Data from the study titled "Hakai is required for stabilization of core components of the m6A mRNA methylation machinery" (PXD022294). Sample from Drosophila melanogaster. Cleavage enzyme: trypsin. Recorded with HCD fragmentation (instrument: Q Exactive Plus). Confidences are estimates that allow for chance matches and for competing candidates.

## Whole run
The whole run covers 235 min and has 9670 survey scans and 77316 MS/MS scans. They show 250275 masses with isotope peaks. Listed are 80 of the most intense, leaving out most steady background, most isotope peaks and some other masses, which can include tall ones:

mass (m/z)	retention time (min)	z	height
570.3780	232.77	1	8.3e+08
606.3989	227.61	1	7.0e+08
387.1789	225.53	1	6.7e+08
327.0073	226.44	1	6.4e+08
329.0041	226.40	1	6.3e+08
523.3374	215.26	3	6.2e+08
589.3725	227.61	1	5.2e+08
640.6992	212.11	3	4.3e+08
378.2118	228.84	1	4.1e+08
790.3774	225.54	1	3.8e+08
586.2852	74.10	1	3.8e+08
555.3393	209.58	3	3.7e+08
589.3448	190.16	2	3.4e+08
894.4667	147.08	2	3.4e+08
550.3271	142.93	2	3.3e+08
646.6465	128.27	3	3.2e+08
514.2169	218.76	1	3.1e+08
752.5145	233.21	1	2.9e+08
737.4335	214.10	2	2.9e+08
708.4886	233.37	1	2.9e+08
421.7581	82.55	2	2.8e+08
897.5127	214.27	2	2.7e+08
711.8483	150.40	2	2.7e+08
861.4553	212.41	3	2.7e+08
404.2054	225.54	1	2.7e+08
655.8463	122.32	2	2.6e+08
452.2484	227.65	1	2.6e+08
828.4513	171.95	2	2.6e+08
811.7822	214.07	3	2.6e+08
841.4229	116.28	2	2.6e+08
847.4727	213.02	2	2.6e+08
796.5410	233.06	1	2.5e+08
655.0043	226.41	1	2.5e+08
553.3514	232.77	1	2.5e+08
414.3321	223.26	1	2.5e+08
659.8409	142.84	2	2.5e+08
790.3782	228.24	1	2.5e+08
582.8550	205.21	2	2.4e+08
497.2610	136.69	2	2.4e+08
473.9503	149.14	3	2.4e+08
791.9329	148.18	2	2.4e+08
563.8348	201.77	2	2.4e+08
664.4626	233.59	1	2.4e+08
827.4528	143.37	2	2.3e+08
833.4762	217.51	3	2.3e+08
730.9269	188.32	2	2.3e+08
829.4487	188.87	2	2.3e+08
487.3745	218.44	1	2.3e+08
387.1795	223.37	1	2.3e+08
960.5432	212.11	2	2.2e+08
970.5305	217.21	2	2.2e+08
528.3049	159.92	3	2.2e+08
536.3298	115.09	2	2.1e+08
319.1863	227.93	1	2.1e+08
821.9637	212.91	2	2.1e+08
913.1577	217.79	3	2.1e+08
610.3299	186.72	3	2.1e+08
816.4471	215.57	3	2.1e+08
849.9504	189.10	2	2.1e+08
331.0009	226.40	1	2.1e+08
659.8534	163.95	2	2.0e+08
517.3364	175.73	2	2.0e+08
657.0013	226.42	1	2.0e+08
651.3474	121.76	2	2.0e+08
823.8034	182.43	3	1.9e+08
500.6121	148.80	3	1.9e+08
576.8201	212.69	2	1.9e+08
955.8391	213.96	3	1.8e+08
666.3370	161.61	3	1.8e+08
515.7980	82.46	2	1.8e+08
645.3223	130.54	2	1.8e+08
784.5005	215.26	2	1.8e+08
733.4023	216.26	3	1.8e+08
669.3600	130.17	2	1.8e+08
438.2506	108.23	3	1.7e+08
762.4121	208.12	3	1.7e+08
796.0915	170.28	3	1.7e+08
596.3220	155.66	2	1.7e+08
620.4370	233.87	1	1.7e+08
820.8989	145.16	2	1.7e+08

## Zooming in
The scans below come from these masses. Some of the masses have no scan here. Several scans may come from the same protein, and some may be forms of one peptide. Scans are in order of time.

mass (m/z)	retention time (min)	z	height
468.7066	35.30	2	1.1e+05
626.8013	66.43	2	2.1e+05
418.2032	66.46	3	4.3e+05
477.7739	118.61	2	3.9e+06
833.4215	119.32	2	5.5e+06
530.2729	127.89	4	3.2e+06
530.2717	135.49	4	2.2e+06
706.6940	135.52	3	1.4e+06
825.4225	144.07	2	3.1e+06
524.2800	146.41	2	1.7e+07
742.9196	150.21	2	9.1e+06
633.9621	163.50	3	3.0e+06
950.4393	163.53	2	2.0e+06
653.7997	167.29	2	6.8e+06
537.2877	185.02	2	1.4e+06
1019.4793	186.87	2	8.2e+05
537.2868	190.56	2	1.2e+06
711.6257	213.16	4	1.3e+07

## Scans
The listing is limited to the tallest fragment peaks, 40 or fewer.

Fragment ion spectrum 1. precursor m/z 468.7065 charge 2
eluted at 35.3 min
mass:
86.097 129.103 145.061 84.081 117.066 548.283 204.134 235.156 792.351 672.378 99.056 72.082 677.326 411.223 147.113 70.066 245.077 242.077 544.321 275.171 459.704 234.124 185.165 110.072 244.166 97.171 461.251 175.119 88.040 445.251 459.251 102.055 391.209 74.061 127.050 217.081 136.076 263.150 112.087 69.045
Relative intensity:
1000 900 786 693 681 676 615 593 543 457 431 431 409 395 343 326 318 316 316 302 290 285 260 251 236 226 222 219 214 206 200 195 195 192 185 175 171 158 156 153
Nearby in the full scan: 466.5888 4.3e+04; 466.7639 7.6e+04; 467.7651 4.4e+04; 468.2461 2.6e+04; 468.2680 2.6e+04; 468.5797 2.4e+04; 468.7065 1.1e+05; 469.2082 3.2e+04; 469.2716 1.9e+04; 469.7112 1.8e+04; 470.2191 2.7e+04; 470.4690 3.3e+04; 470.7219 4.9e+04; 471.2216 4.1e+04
Best match: GSDESWAGK
Assignment confidence: 0.99
From: Dilute class unconventional myosin, isoform C (didum, A1Z6Z8)
Peak labels:
m/z 84.081: imm(K-NH3)
m/z 88.040: imm(D)
m/z 102.055: imm(E)
m/z 117.066: a2
m/z 127.050: b2-H2O
m/z 129.103: y1-H2O
m/z 145.061: b2
m/z 147.113: y1
m/z 204.134: y2
m/z 242.077: b3-H2O
m/z 275.171: y3
m/z 459.704: parent-H2O²⁺
m/z 461.251: y4
m/z 548.283: y5
m/z 677.326: y6
m/z 792.351: y7

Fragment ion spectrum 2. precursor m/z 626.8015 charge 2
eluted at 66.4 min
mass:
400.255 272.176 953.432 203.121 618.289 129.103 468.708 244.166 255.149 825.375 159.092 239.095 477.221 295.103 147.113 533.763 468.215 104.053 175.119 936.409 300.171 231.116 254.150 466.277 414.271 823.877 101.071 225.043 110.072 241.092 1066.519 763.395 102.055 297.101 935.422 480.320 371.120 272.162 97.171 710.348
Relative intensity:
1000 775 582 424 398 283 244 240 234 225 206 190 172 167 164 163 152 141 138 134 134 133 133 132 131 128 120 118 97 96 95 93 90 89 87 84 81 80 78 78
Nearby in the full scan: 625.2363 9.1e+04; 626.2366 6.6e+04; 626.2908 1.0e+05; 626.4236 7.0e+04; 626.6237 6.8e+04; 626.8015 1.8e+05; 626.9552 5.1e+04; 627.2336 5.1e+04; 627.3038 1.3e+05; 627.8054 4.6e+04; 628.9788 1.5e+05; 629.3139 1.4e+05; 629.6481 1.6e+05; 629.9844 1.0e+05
Best match: WIQDEDKYR
Assignment confidence: 0.99
From: Dilute class unconventional myosin, isoform C (didum, A1Z6Z8)
Peak labels:
m/z 101.071: imm(Q)
m/z 102.055: imm(E)
m/z 159.092: imm(W)
m/z 175.119: y1
m/z 272.176: a2
m/z 300.171: b2
m/z 466.277: y3
m/z 468.215: y7-H2O²⁺
m/z 468.708: y7-NH3²⁺
m/z 477.221: y7²⁺
m/z 533.763: y8²⁺
m/z 618.289: parent-NH3²⁺
m/z 710.348: y5
m/z 825.375: y6
m/z 935.422: y7-H2O
m/z 936.409: y7-NH3
m/z 953.432: y7
m/z 1066.519: y8

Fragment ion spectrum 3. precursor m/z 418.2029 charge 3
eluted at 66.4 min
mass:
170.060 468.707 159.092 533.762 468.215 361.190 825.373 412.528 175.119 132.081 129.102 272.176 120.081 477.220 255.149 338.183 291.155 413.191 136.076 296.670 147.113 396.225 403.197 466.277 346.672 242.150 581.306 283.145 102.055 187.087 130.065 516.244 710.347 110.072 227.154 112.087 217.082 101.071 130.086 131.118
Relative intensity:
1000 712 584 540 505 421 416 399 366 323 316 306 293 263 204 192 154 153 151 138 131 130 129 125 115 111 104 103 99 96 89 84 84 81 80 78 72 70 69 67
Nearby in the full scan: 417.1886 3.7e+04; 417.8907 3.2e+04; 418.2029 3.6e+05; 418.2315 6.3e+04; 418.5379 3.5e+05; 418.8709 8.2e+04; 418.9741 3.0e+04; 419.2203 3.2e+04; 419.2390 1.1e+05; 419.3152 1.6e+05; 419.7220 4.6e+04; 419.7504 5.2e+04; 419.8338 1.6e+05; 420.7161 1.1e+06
The same neutral mass as scan 2, in a different charge state and at about the same time. The peaks in common include that scan's y1, y3, y5, y6, y7²⁺ and y8²⁺.
Best match: WIQDEDKYR
Assignment confidence: 0.99
From: Dilute class unconventional myosin, isoform C (didum, A1Z6Z8)
Peak labels:
m/z 101.071: imm(Q)
m/z 102.055: imm(E)
m/z 112.087: imm(R-NH3)
m/z 136.076: imm(Y)
m/z 159.092: imm(W)
m/z 175.119: y1
m/z 242.150: internal IQ
m/z 272.176: a2
m/z 291.155: y4²⁺
m/z 338.183: y2
m/z 346.672: y5-H2O²⁺
m/z 412.528: parent-NH3³⁺
m/z 413.191: y6²⁺
m/z 466.277: y3
m/z 468.215: y7-H2O²⁺
m/z 468.707: y7-NH3²⁺
m/z 477.220: y7²⁺
m/z 533.762: y8²⁺
m/z 581.306: y4
m/z 710.347: y5
m/z 825.373: y6

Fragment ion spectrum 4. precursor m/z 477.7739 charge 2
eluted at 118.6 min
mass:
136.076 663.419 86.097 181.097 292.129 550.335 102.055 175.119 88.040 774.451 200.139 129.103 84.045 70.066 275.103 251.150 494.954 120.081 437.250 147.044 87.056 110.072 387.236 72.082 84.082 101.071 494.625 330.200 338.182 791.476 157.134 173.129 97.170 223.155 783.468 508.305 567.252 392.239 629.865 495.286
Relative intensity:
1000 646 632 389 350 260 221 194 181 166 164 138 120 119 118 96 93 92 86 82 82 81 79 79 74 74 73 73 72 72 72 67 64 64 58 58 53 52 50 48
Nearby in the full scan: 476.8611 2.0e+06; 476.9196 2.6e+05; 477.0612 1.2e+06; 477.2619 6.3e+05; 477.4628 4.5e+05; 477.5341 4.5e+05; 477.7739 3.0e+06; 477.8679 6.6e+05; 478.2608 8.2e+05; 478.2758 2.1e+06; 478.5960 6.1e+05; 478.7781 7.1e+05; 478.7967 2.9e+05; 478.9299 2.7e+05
Best match: YQLLVYR
Assignment confidence: 0.99
From: Dilute class unconventional myosin, isoform C (didum, A1Z6Z8)
Peak labels:
m/z 72.082: imm(V)
m/z 84.045: imm(Q-NH3)
m/z 86.097: imm(L/I)
m/z 101.071: imm(Q)
m/z 136.076: imm(Y)
m/z 175.119: y1
m/z 275.103: b2-NH3
m/z 292.129: b2
m/z 338.182: y2
m/z 437.250: y3
m/z 550.335: y4
m/z 663.419: y5
m/z 774.451: y6-NH3
m/z 791.476: y6

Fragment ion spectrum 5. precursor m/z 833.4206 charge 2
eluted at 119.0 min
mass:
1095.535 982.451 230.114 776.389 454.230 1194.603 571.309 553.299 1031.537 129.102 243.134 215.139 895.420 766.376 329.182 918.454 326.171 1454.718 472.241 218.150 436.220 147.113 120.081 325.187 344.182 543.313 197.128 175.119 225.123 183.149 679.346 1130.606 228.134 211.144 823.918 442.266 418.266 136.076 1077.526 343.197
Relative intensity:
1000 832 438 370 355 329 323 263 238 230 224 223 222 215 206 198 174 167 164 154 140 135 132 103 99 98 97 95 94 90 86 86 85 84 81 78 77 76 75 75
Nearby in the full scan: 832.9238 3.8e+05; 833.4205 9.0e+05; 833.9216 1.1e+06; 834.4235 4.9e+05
Best match: ELTQVLSESNM[+15.9949]SLAK
Assignment confidence: 0.99
From: Dilute class unconventional myosin, isoform C (didum, A1Z6Z8)
Peak labels:
m/z 129.102: y1-H2O
m/z 147.113: y1
m/z 215.139: a2
m/z 218.150: y2
m/z 225.123: b2-H2O
m/z 228.134: internal QV
m/z 230.114: internal TQ
m/z 243.134: b2
m/z 325.187: internal LTQ-H2O
m/z 326.171: b3-H2O
m/z 329.182: internal TQV
m/z 343.197: internal LTQ
m/z 344.182: b3
m/z 418.266: y4
m/z 442.266: internal LTQV
m/z 454.230: b4-H2O
m/z 472.241: b4
m/z 543.313: a5
m/z 553.299: b5-H2O
m/z 571.309: b5
m/z 679.346: y6
m/z 766.376: y7
m/z 895.420: y8
m/z 918.454: y9-CH4SO
m/z 982.451: y9
m/z 1031.537: y10-CH4SO
m/z 1077.526: y10-H2O
m/z 1095.535: y10
m/z 1130.606: y11-CH4SO
m/z 1194.603: y11

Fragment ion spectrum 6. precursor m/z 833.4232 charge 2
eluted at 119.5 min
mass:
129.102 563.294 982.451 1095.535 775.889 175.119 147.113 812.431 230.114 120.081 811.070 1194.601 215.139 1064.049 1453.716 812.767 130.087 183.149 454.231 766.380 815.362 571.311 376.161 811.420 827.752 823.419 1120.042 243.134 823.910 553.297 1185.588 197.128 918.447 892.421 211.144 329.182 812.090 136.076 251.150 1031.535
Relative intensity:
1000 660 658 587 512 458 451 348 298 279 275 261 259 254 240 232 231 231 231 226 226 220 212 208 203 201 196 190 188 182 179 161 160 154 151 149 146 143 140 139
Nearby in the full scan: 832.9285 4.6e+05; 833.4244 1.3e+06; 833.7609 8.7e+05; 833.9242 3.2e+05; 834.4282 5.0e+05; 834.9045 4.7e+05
Same precursor as scan 5 and at about the same time. Recurring here: scan 5's b2, b5, y1, y7, y9, y10 and y11.
Best match: ELTQVLSESNM[+15.9949]SLAK
Assignment confidence: 0.90
From: Dilute class unconventional myosin, isoform C (didum, A1Z6Z8)
Peak labels:
m/z 129.102: y1-H2O
m/z 130.087: y1-NH3
m/z 147.113: y1
m/z 215.139: a2
m/z 243.134: b2
m/z 329.182: internal TQV
m/z 454.231: b4-H2O
m/z 553.297: b5-H2O
m/z 571.311: b5
m/z 766.380: y7
m/z 918.447: y9-CH4SO
m/z 982.451: y9
m/z 1031.535: y10-CH4SO
m/z 1095.535: y10
m/z 1194.601: y11

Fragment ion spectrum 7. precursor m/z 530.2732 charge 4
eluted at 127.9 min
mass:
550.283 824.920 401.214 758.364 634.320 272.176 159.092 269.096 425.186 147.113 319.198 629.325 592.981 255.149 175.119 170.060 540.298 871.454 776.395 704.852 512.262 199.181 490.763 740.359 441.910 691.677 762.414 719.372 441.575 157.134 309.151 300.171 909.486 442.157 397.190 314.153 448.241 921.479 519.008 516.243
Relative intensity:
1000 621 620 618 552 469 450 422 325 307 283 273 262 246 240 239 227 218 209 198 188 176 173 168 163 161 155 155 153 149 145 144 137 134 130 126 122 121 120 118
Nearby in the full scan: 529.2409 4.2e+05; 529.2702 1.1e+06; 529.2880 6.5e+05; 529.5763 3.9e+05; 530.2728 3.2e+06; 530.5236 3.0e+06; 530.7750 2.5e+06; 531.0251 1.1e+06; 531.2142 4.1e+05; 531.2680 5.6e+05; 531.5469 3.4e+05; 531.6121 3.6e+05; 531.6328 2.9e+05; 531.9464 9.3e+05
Best match: C[+125.0477]IKPNDDKVAFKWETAK
Assignment confidence: 0.99
From: Dilute class unconventional myosin, isoform C (didum, A1Z6Z8)
Peak labels:
m/z 147.113: y1
m/z 159.092: imm(W)
m/z 309.151: y5-NH3²⁺
m/z 314.153: a2
m/z 319.198: y3
m/z 441.575: y11³⁺
m/z 441.910: y11³⁺ M+1
m/z 442.157: internal PNDD
m/z 448.241: y4
m/z 490.763: y8²⁺
m/z 540.298: y9²⁺
m/z 550.283: y14³⁺
m/z 592.981: y15³⁺
m/z 634.320: y5
m/z 719.372: y12²⁺
m/z 762.414: y6
m/z 776.395: y13²⁺
m/z 824.920: y14²⁺
m/z 909.486: y7
Probably mixed in: WLELDPER/2 at m/z 529.27, with y1 175.119, b2 300.171, y3 401.214, y4 516.243, y5 629.325, y6 758.364, y7 871.454

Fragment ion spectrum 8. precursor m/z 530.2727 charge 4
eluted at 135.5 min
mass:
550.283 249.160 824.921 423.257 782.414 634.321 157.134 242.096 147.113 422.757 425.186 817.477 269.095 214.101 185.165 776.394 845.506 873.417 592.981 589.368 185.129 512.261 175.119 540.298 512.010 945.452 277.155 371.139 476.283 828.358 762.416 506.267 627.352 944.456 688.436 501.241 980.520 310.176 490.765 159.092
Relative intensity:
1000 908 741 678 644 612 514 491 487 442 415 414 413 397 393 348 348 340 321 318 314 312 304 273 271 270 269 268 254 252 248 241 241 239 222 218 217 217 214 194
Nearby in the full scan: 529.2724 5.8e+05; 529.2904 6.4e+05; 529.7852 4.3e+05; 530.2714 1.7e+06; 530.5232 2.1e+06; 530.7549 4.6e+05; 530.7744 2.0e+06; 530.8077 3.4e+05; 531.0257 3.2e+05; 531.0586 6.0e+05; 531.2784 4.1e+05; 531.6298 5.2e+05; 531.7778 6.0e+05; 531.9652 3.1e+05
Same precursor as scan 7, but 8 min later. The peaks in common include scan 7's y5, y6, y8²⁺, y9²⁺, y13²⁺, y14²⁺, y14³⁺ and y15³⁺.
Best match: C[+125.0477]IKPNDDKVAFKWETAK
Assignment confidence: 0.99
From: Dilute class unconventional myosin, isoform C (didum, A1Z6Z8)
Peak labels:
m/z 147.113: y1
m/z 159.092: imm(W)
m/z 490.765: y8²⁺
m/z 540.298: y9²⁺
m/z 550.283: y14³⁺
m/z 592.981: y15³⁺
m/z 634.321: y5
m/z 762.416: y6
m/z 776.394: y13²⁺
m/z 824.921: y14²⁺
m/z 980.520: y8

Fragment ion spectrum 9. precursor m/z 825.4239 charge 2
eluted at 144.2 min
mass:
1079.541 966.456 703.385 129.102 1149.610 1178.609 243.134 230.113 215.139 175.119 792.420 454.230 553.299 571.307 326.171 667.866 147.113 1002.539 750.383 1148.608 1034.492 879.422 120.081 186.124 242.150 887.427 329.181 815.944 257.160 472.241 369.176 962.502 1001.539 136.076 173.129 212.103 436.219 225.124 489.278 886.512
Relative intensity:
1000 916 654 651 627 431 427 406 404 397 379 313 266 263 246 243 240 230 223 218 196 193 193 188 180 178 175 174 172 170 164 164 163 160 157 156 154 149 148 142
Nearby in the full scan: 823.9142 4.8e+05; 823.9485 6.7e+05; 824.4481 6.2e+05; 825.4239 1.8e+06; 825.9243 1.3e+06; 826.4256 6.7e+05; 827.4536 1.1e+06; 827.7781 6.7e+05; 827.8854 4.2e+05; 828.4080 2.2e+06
Against scan 5, the neutral mass is about 15.99 Da lighter. The peaks in common include that scan's b2, b4, b5 and y1. Shifted by that mass: that scan's y7 to 750.383, y8 to 879.422, y9 to 966.456, y10 to 1079.541, y11 to 1178.609.
Best match: ELTQVLSESNMSLAK
Assignment confidence: 0.99
From: Dilute class unconventional myosin, isoform C (didum, A1Z6Z8)
Peak labels:
m/z 129.102: y1-H2O
m/z 147.113: y1
m/z 212.103: internal TQ-H2O
m/z 215.139: a2
m/z 225.124: b2-H2O
m/z 230.113: internal TQ
m/z 243.134: b2
m/z 326.171: b3-H2O
m/z 329.181: internal TQV
m/z 454.230: b4-H2O
m/z 472.241: b4
m/z 553.299: b5-H2O
m/z 571.307: b5
m/z 750.383: y7
m/z 879.422: y8
m/z 966.456: y9
m/z 1079.541: y10
m/z 1178.609: y11

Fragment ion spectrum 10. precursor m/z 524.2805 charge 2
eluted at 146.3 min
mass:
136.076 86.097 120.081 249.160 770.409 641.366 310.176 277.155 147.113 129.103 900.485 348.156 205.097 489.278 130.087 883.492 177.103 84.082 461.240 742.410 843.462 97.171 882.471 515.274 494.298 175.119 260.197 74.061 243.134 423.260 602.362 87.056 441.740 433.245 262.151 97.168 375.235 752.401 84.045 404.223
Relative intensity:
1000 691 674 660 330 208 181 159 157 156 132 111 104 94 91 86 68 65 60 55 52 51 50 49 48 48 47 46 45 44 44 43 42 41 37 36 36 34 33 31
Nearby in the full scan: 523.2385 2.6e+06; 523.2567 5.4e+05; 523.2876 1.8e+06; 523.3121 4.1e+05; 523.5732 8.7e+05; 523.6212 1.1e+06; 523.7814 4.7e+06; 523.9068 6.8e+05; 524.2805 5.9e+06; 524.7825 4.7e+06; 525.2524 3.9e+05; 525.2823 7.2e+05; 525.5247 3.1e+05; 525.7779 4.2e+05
Best match: FGTTSFFIK
Assignment confidence: 0.98
From: Dilute class unconventional myosin, isoform C (didum, A1Z6Z8)
Peak labels:
m/z 74.061: imm(T)
m/z 84.082: imm(K-NH3)
m/z 86.097: imm(L/I)
m/z 120.081: imm(F)
m/z 129.103: y1-H2O
m/z 130.087: y1-NH3
m/z 147.113: y1
m/z 177.103: a2
m/z 205.097: b2
m/z 260.197: y2
m/z 441.740: y8-H2O²⁺
m/z 515.274: parent-H2O²⁺
m/z 641.366: y5
m/z 742.410: y6
m/z 843.462: y7
m/z 882.471: y8-H2O
m/z 900.485: y8

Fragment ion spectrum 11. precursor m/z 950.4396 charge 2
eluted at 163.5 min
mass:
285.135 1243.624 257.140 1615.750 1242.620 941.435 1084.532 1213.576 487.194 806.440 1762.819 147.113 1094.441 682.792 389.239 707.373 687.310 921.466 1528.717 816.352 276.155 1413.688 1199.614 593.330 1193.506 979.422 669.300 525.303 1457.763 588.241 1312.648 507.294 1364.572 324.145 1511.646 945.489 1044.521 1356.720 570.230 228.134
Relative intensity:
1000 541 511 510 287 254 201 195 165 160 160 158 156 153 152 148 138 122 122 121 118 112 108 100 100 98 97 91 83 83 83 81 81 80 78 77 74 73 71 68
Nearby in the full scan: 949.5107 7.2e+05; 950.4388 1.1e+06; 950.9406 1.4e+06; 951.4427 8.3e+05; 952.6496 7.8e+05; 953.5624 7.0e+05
Best match: HFSDTVEYDVNGFLEK
Assignment confidence: 0.99
From: Dilute class unconventional myosin, isoform C (didum, A1Z6Z8)
Peak labels:
m/z 147.113: y1
m/z 257.140: a2
m/z 276.155: y2
m/z 285.135: b2
m/z 389.239: y3
m/z 487.194: b4
m/z 570.230: b5-H2O
m/z 588.241: b5
m/z 593.330: y5
m/z 669.300: b6-H2O
m/z 682.792: b12²⁺
m/z 687.310: b6
m/z 707.373: y6
m/z 806.440: y7
m/z 816.352: b7
m/z 921.466: y8
m/z 941.435: parent-H2O²⁺
m/z 979.422: b8
m/z 1084.532: y9
m/z 1094.441: b9
m/z 1193.506: b10
m/z 1213.576: y10
m/z 1312.648: y11
m/z 1364.572: b12
m/z 1413.688: y12
m/z 1511.646: b13
m/z 1528.717: y13
m/z 1615.750: y14
m/z 1762.819: y15

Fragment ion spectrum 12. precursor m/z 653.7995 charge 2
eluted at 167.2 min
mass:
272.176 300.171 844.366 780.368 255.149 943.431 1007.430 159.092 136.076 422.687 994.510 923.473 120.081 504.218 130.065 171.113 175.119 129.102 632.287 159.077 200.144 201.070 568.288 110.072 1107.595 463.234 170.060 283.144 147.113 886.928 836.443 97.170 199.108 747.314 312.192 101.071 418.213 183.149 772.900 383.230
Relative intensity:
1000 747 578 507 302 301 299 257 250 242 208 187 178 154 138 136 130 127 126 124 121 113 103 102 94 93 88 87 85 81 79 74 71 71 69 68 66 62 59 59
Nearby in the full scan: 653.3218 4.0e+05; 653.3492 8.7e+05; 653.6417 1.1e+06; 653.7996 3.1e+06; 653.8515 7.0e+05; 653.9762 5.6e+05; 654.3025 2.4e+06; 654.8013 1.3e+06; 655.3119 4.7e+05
Best match: WLYPDFYM[+15.9949]R
Assignment confidence: 0.99
From: Dilute class unconventional myosin, isoform C (didum, A1Z6Z8)
Peak labels:
m/z 120.081: imm(F)
m/z 136.076: imm(Y)
m/z 159.092: imm(W)
m/z 175.119: y1
m/z 272.176: a2
m/z 300.171: b2
m/z 422.687: y6²⁺
m/z 463.234: b3
m/z 504.218: y7²⁺
m/z 568.288: y4-CH4SO
m/z 632.287: y4
m/z 747.314: y5
m/z 780.368: y6-CH4SO
m/z 844.366: y6
m/z 943.431: y7-CH4SO
m/z 1007.430: y7

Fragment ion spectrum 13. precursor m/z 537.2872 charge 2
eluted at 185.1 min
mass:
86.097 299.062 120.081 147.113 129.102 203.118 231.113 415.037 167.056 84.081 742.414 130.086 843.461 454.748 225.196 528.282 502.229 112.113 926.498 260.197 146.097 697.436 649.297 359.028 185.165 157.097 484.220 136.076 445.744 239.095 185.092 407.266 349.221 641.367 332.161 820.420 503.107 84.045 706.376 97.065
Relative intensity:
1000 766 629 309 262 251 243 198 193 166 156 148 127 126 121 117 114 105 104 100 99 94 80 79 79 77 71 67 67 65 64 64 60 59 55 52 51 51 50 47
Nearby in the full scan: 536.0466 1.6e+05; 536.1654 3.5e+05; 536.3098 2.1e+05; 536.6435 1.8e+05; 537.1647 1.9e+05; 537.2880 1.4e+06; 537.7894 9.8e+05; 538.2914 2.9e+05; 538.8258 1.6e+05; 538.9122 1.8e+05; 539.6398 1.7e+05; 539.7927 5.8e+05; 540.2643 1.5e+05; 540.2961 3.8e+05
Relative to scan 10, this peptide measures about 26.01 Da heavier. Shared peaks include that scan's y1, y2, y5, y6 and y7. Moved by the same mass: that scan's b2 to 231.113.
Best match: [+26.0157]-FGTTSFFIK
Assignment confidence: 0.60
Other contenders: something unlisted (0.40)
From: Dilute class unconventional myosin, isoform C (didum, A1Z6Z8), if the peptide is right
Peak labels:
m/z 84.081: imm(K-NH3)
m/z 86.097: imm(L/I)
m/z 120.081: imm(F)
m/z 129.102: y1-H2O
m/z 130.086: y1-NH3
m/z 146.097: a1
m/z 147.113: y1
m/z 203.118: a2
m/z 231.113: b2
m/z 260.197: y2
m/z 332.161: b3
m/z 407.266: y3
m/z 502.229: b5-H2O
m/z 528.282: parent-H2O²⁺
m/z 641.367: y5
m/z 649.297: b6-H2O
m/z 742.414: y6
m/z 843.461: y7

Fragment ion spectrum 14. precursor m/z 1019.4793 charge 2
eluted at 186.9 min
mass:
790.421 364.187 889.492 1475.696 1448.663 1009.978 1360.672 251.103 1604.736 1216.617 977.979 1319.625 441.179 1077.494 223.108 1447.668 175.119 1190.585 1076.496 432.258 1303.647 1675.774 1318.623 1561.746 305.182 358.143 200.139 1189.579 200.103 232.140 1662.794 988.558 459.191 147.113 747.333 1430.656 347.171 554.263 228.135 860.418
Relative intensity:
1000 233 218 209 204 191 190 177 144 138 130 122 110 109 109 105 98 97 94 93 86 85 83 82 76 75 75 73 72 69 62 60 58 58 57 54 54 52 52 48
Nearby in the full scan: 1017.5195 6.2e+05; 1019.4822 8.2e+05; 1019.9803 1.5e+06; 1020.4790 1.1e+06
Best match: QVM[+15.9949]TLEEIDTLC[+125.0477]VDSAK as its M+2 isotope
Assignment confidence: 0.85
Other contenders: Q[+0.9840]VM[+15.9949]TLEEIDTLC[+125.0477]VDSAK as its M+1 isotope (0.05)
From: Dilute class unconventional myosin, isoform C (didum, A1Z6Z8)
Peak labels under the best match:
m/z 147.113: y1
m/z 200.139: a2
m/z 228.135: b2
m/z 305.182: y3
m/z 347.171: a3
m/z 358.143: b3-NH3
m/z 459.191: b4-NH3
m/z 747.333: y6
m/z 860.418: y7
m/z 1009.978: parent-NH3²⁺
m/z 1076.496: y9
m/z 1077.494: y9 M+1
m/z 1189.579: y10
m/z 1190.585: y10 M+1
m/z 1318.623: y11
m/z 1319.625: y11 M+1
m/z 1447.668: y12
m/z 1448.663: y12 M+1

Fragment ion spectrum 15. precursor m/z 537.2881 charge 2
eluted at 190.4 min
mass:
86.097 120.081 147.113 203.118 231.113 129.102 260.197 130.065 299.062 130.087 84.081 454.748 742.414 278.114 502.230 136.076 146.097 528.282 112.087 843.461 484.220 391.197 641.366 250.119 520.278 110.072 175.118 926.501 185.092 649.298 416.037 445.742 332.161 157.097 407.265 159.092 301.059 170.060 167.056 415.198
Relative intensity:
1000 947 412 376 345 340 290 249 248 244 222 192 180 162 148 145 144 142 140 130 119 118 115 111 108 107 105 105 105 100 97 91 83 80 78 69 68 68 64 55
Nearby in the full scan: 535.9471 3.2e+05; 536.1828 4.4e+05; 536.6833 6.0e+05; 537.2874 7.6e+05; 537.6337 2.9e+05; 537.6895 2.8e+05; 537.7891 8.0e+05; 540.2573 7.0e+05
Relative to scan 10, the neutral mass is about 26.02 Da heavier. The peaks in common include that scan's y1, y2, y5, y6 and y7. Moved by the same mass: that scan's b2 to 231.113.
Best match: [+26.0157]-FGTTSFFIK
Assignment confidence: 0.65
Other contenders: something unlisted (0.35)
From: Dilute class unconventional myosin, isoform C (didum, A1Z6Z8), if the peptide is right
Peak labels:
m/z 84.081: imm(K-NH3)
m/z 86.097: imm(L/I)
m/z 120.081: imm(F)
m/z 129.102: y1-H2O
m/z 130.087: y1-NH3
m/z 146.097: a1
m/z 147.113: y1
m/z 203.118: a2
m/z 231.113: b2
m/z 260.197: y2
m/z 332.161: b3
m/z 407.265: y3
m/z 415.198: b4-H2O
m/z 502.230: b5-H2O
m/z 528.282: parent-H2O²⁺
m/z 641.366: y5
m/z 649.298: b6-H2O
m/z 742.414: y6
m/z 843.461: y7

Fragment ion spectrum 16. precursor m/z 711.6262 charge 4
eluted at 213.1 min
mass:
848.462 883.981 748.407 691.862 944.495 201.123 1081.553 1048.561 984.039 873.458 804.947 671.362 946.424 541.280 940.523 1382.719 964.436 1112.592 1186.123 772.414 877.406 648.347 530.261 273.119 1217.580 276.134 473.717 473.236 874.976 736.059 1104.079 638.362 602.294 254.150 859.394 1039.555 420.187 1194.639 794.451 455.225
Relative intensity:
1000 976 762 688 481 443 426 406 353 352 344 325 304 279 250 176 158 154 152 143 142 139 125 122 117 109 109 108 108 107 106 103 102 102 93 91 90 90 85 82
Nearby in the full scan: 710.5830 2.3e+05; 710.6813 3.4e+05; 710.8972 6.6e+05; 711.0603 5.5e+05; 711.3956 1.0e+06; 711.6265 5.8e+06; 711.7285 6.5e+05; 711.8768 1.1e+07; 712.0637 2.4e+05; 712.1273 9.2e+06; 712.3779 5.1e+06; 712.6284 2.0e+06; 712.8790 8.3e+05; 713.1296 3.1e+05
Best match: TVGSQFQESLASLISTLHATTPHYVR
Assignment confidence: 0.90
From: Dilute class unconventional myosin, isoform C (didum, A1Z6Z8)
Peak labels:
m/z 201.123: b2
m/z 273.119: internal GSQ
m/z 276.134: internal QF
m/z 420.187: internal GSQF
m/z 455.225: b5-H2O
m/z 473.236: b5
m/z 541.280: y9²⁺
m/z 602.294: b6-H2O
m/z 648.347: y11²⁺
m/z 671.362: y5
m/z 691.862: y12²⁺
m/z 748.407: y13²⁺
m/z 772.414: y6
m/z 804.947: y14²⁺
m/z 848.462: y15²⁺
m/z 859.394: b8-H2O
m/z 873.458: y7
m/z 874.976: y16-H2O²⁺
m/z 877.406: b8
m/z 883.981: y16²⁺
m/z 940.523: y17²⁺
m/z 944.495: y8
m/z 946.424: b9-H2O
m/z 964.436: b9
m/z 984.039: y18²⁺
m/z 1039.555: y19-H2O²⁺
m/z 1048.561: y19²⁺
m/z 1081.553: y9
m/z 1104.079: y20-NH3²⁺
m/z 1112.592: y20²⁺
m/z 1186.123: y21²⁺
m/z 1194.639: y10
m/z 1217.580: b12-H2O
m/z 1382.719: y12

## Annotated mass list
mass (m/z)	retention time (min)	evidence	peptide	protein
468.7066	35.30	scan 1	GSDESWAGK	didum
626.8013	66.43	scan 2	WIQDEDKYR	didum
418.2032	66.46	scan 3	WIQDEDKYR	didum
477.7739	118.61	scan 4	YQLLVYR	didum
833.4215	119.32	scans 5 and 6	ELTQVLSESNM[+15.9949]SLAK	didum
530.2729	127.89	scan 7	C[+125.0477]IKPNDDKVAFKWETAK	didum
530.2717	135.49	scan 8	C[+125.0477]IKPNDDKVAFKWETAK	didum
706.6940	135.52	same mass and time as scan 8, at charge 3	C[+125.0477]IKPNDDKVAFKWETAK	didum
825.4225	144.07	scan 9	ELTQVLSESNMSLAK	didum
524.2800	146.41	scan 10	FGTTSFFIK	didum
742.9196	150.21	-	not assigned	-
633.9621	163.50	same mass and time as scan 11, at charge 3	HFSDTVEYDVNGFLEK	didum
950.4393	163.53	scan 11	HFSDTVEYDVNGFLEK	didum
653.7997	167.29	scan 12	WLYPDFYM[+15.9949]R	didum
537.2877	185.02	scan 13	[+26.0157]-FGTTSFFIK (uncertain)	didum, if the peptide is right
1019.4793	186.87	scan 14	QVM[+15.9949]TLEEIDTLC[+125.0477]VDSAK as its M+2 isotope	didum
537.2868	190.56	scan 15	[+26.0157]-FGTTSFFIK (uncertain)	didum, if the peptide is right
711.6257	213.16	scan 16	TVGSQFQESLASLISTLHATTPHYVR	didum

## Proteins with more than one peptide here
- Scans 1, 2, 3, 4, 5, 6, 7, 8, 9, 10, 11, 12, 14 and 16: 10 peptides of Dilute class unconventional myosin, isoform C (didum, A1Z6Z8). These scans cover residues 528-536, 552-576, 584-615, 649-691, 716-731 and 750-758 of its 1800 residues. Scans 13 and 15 may belong here too.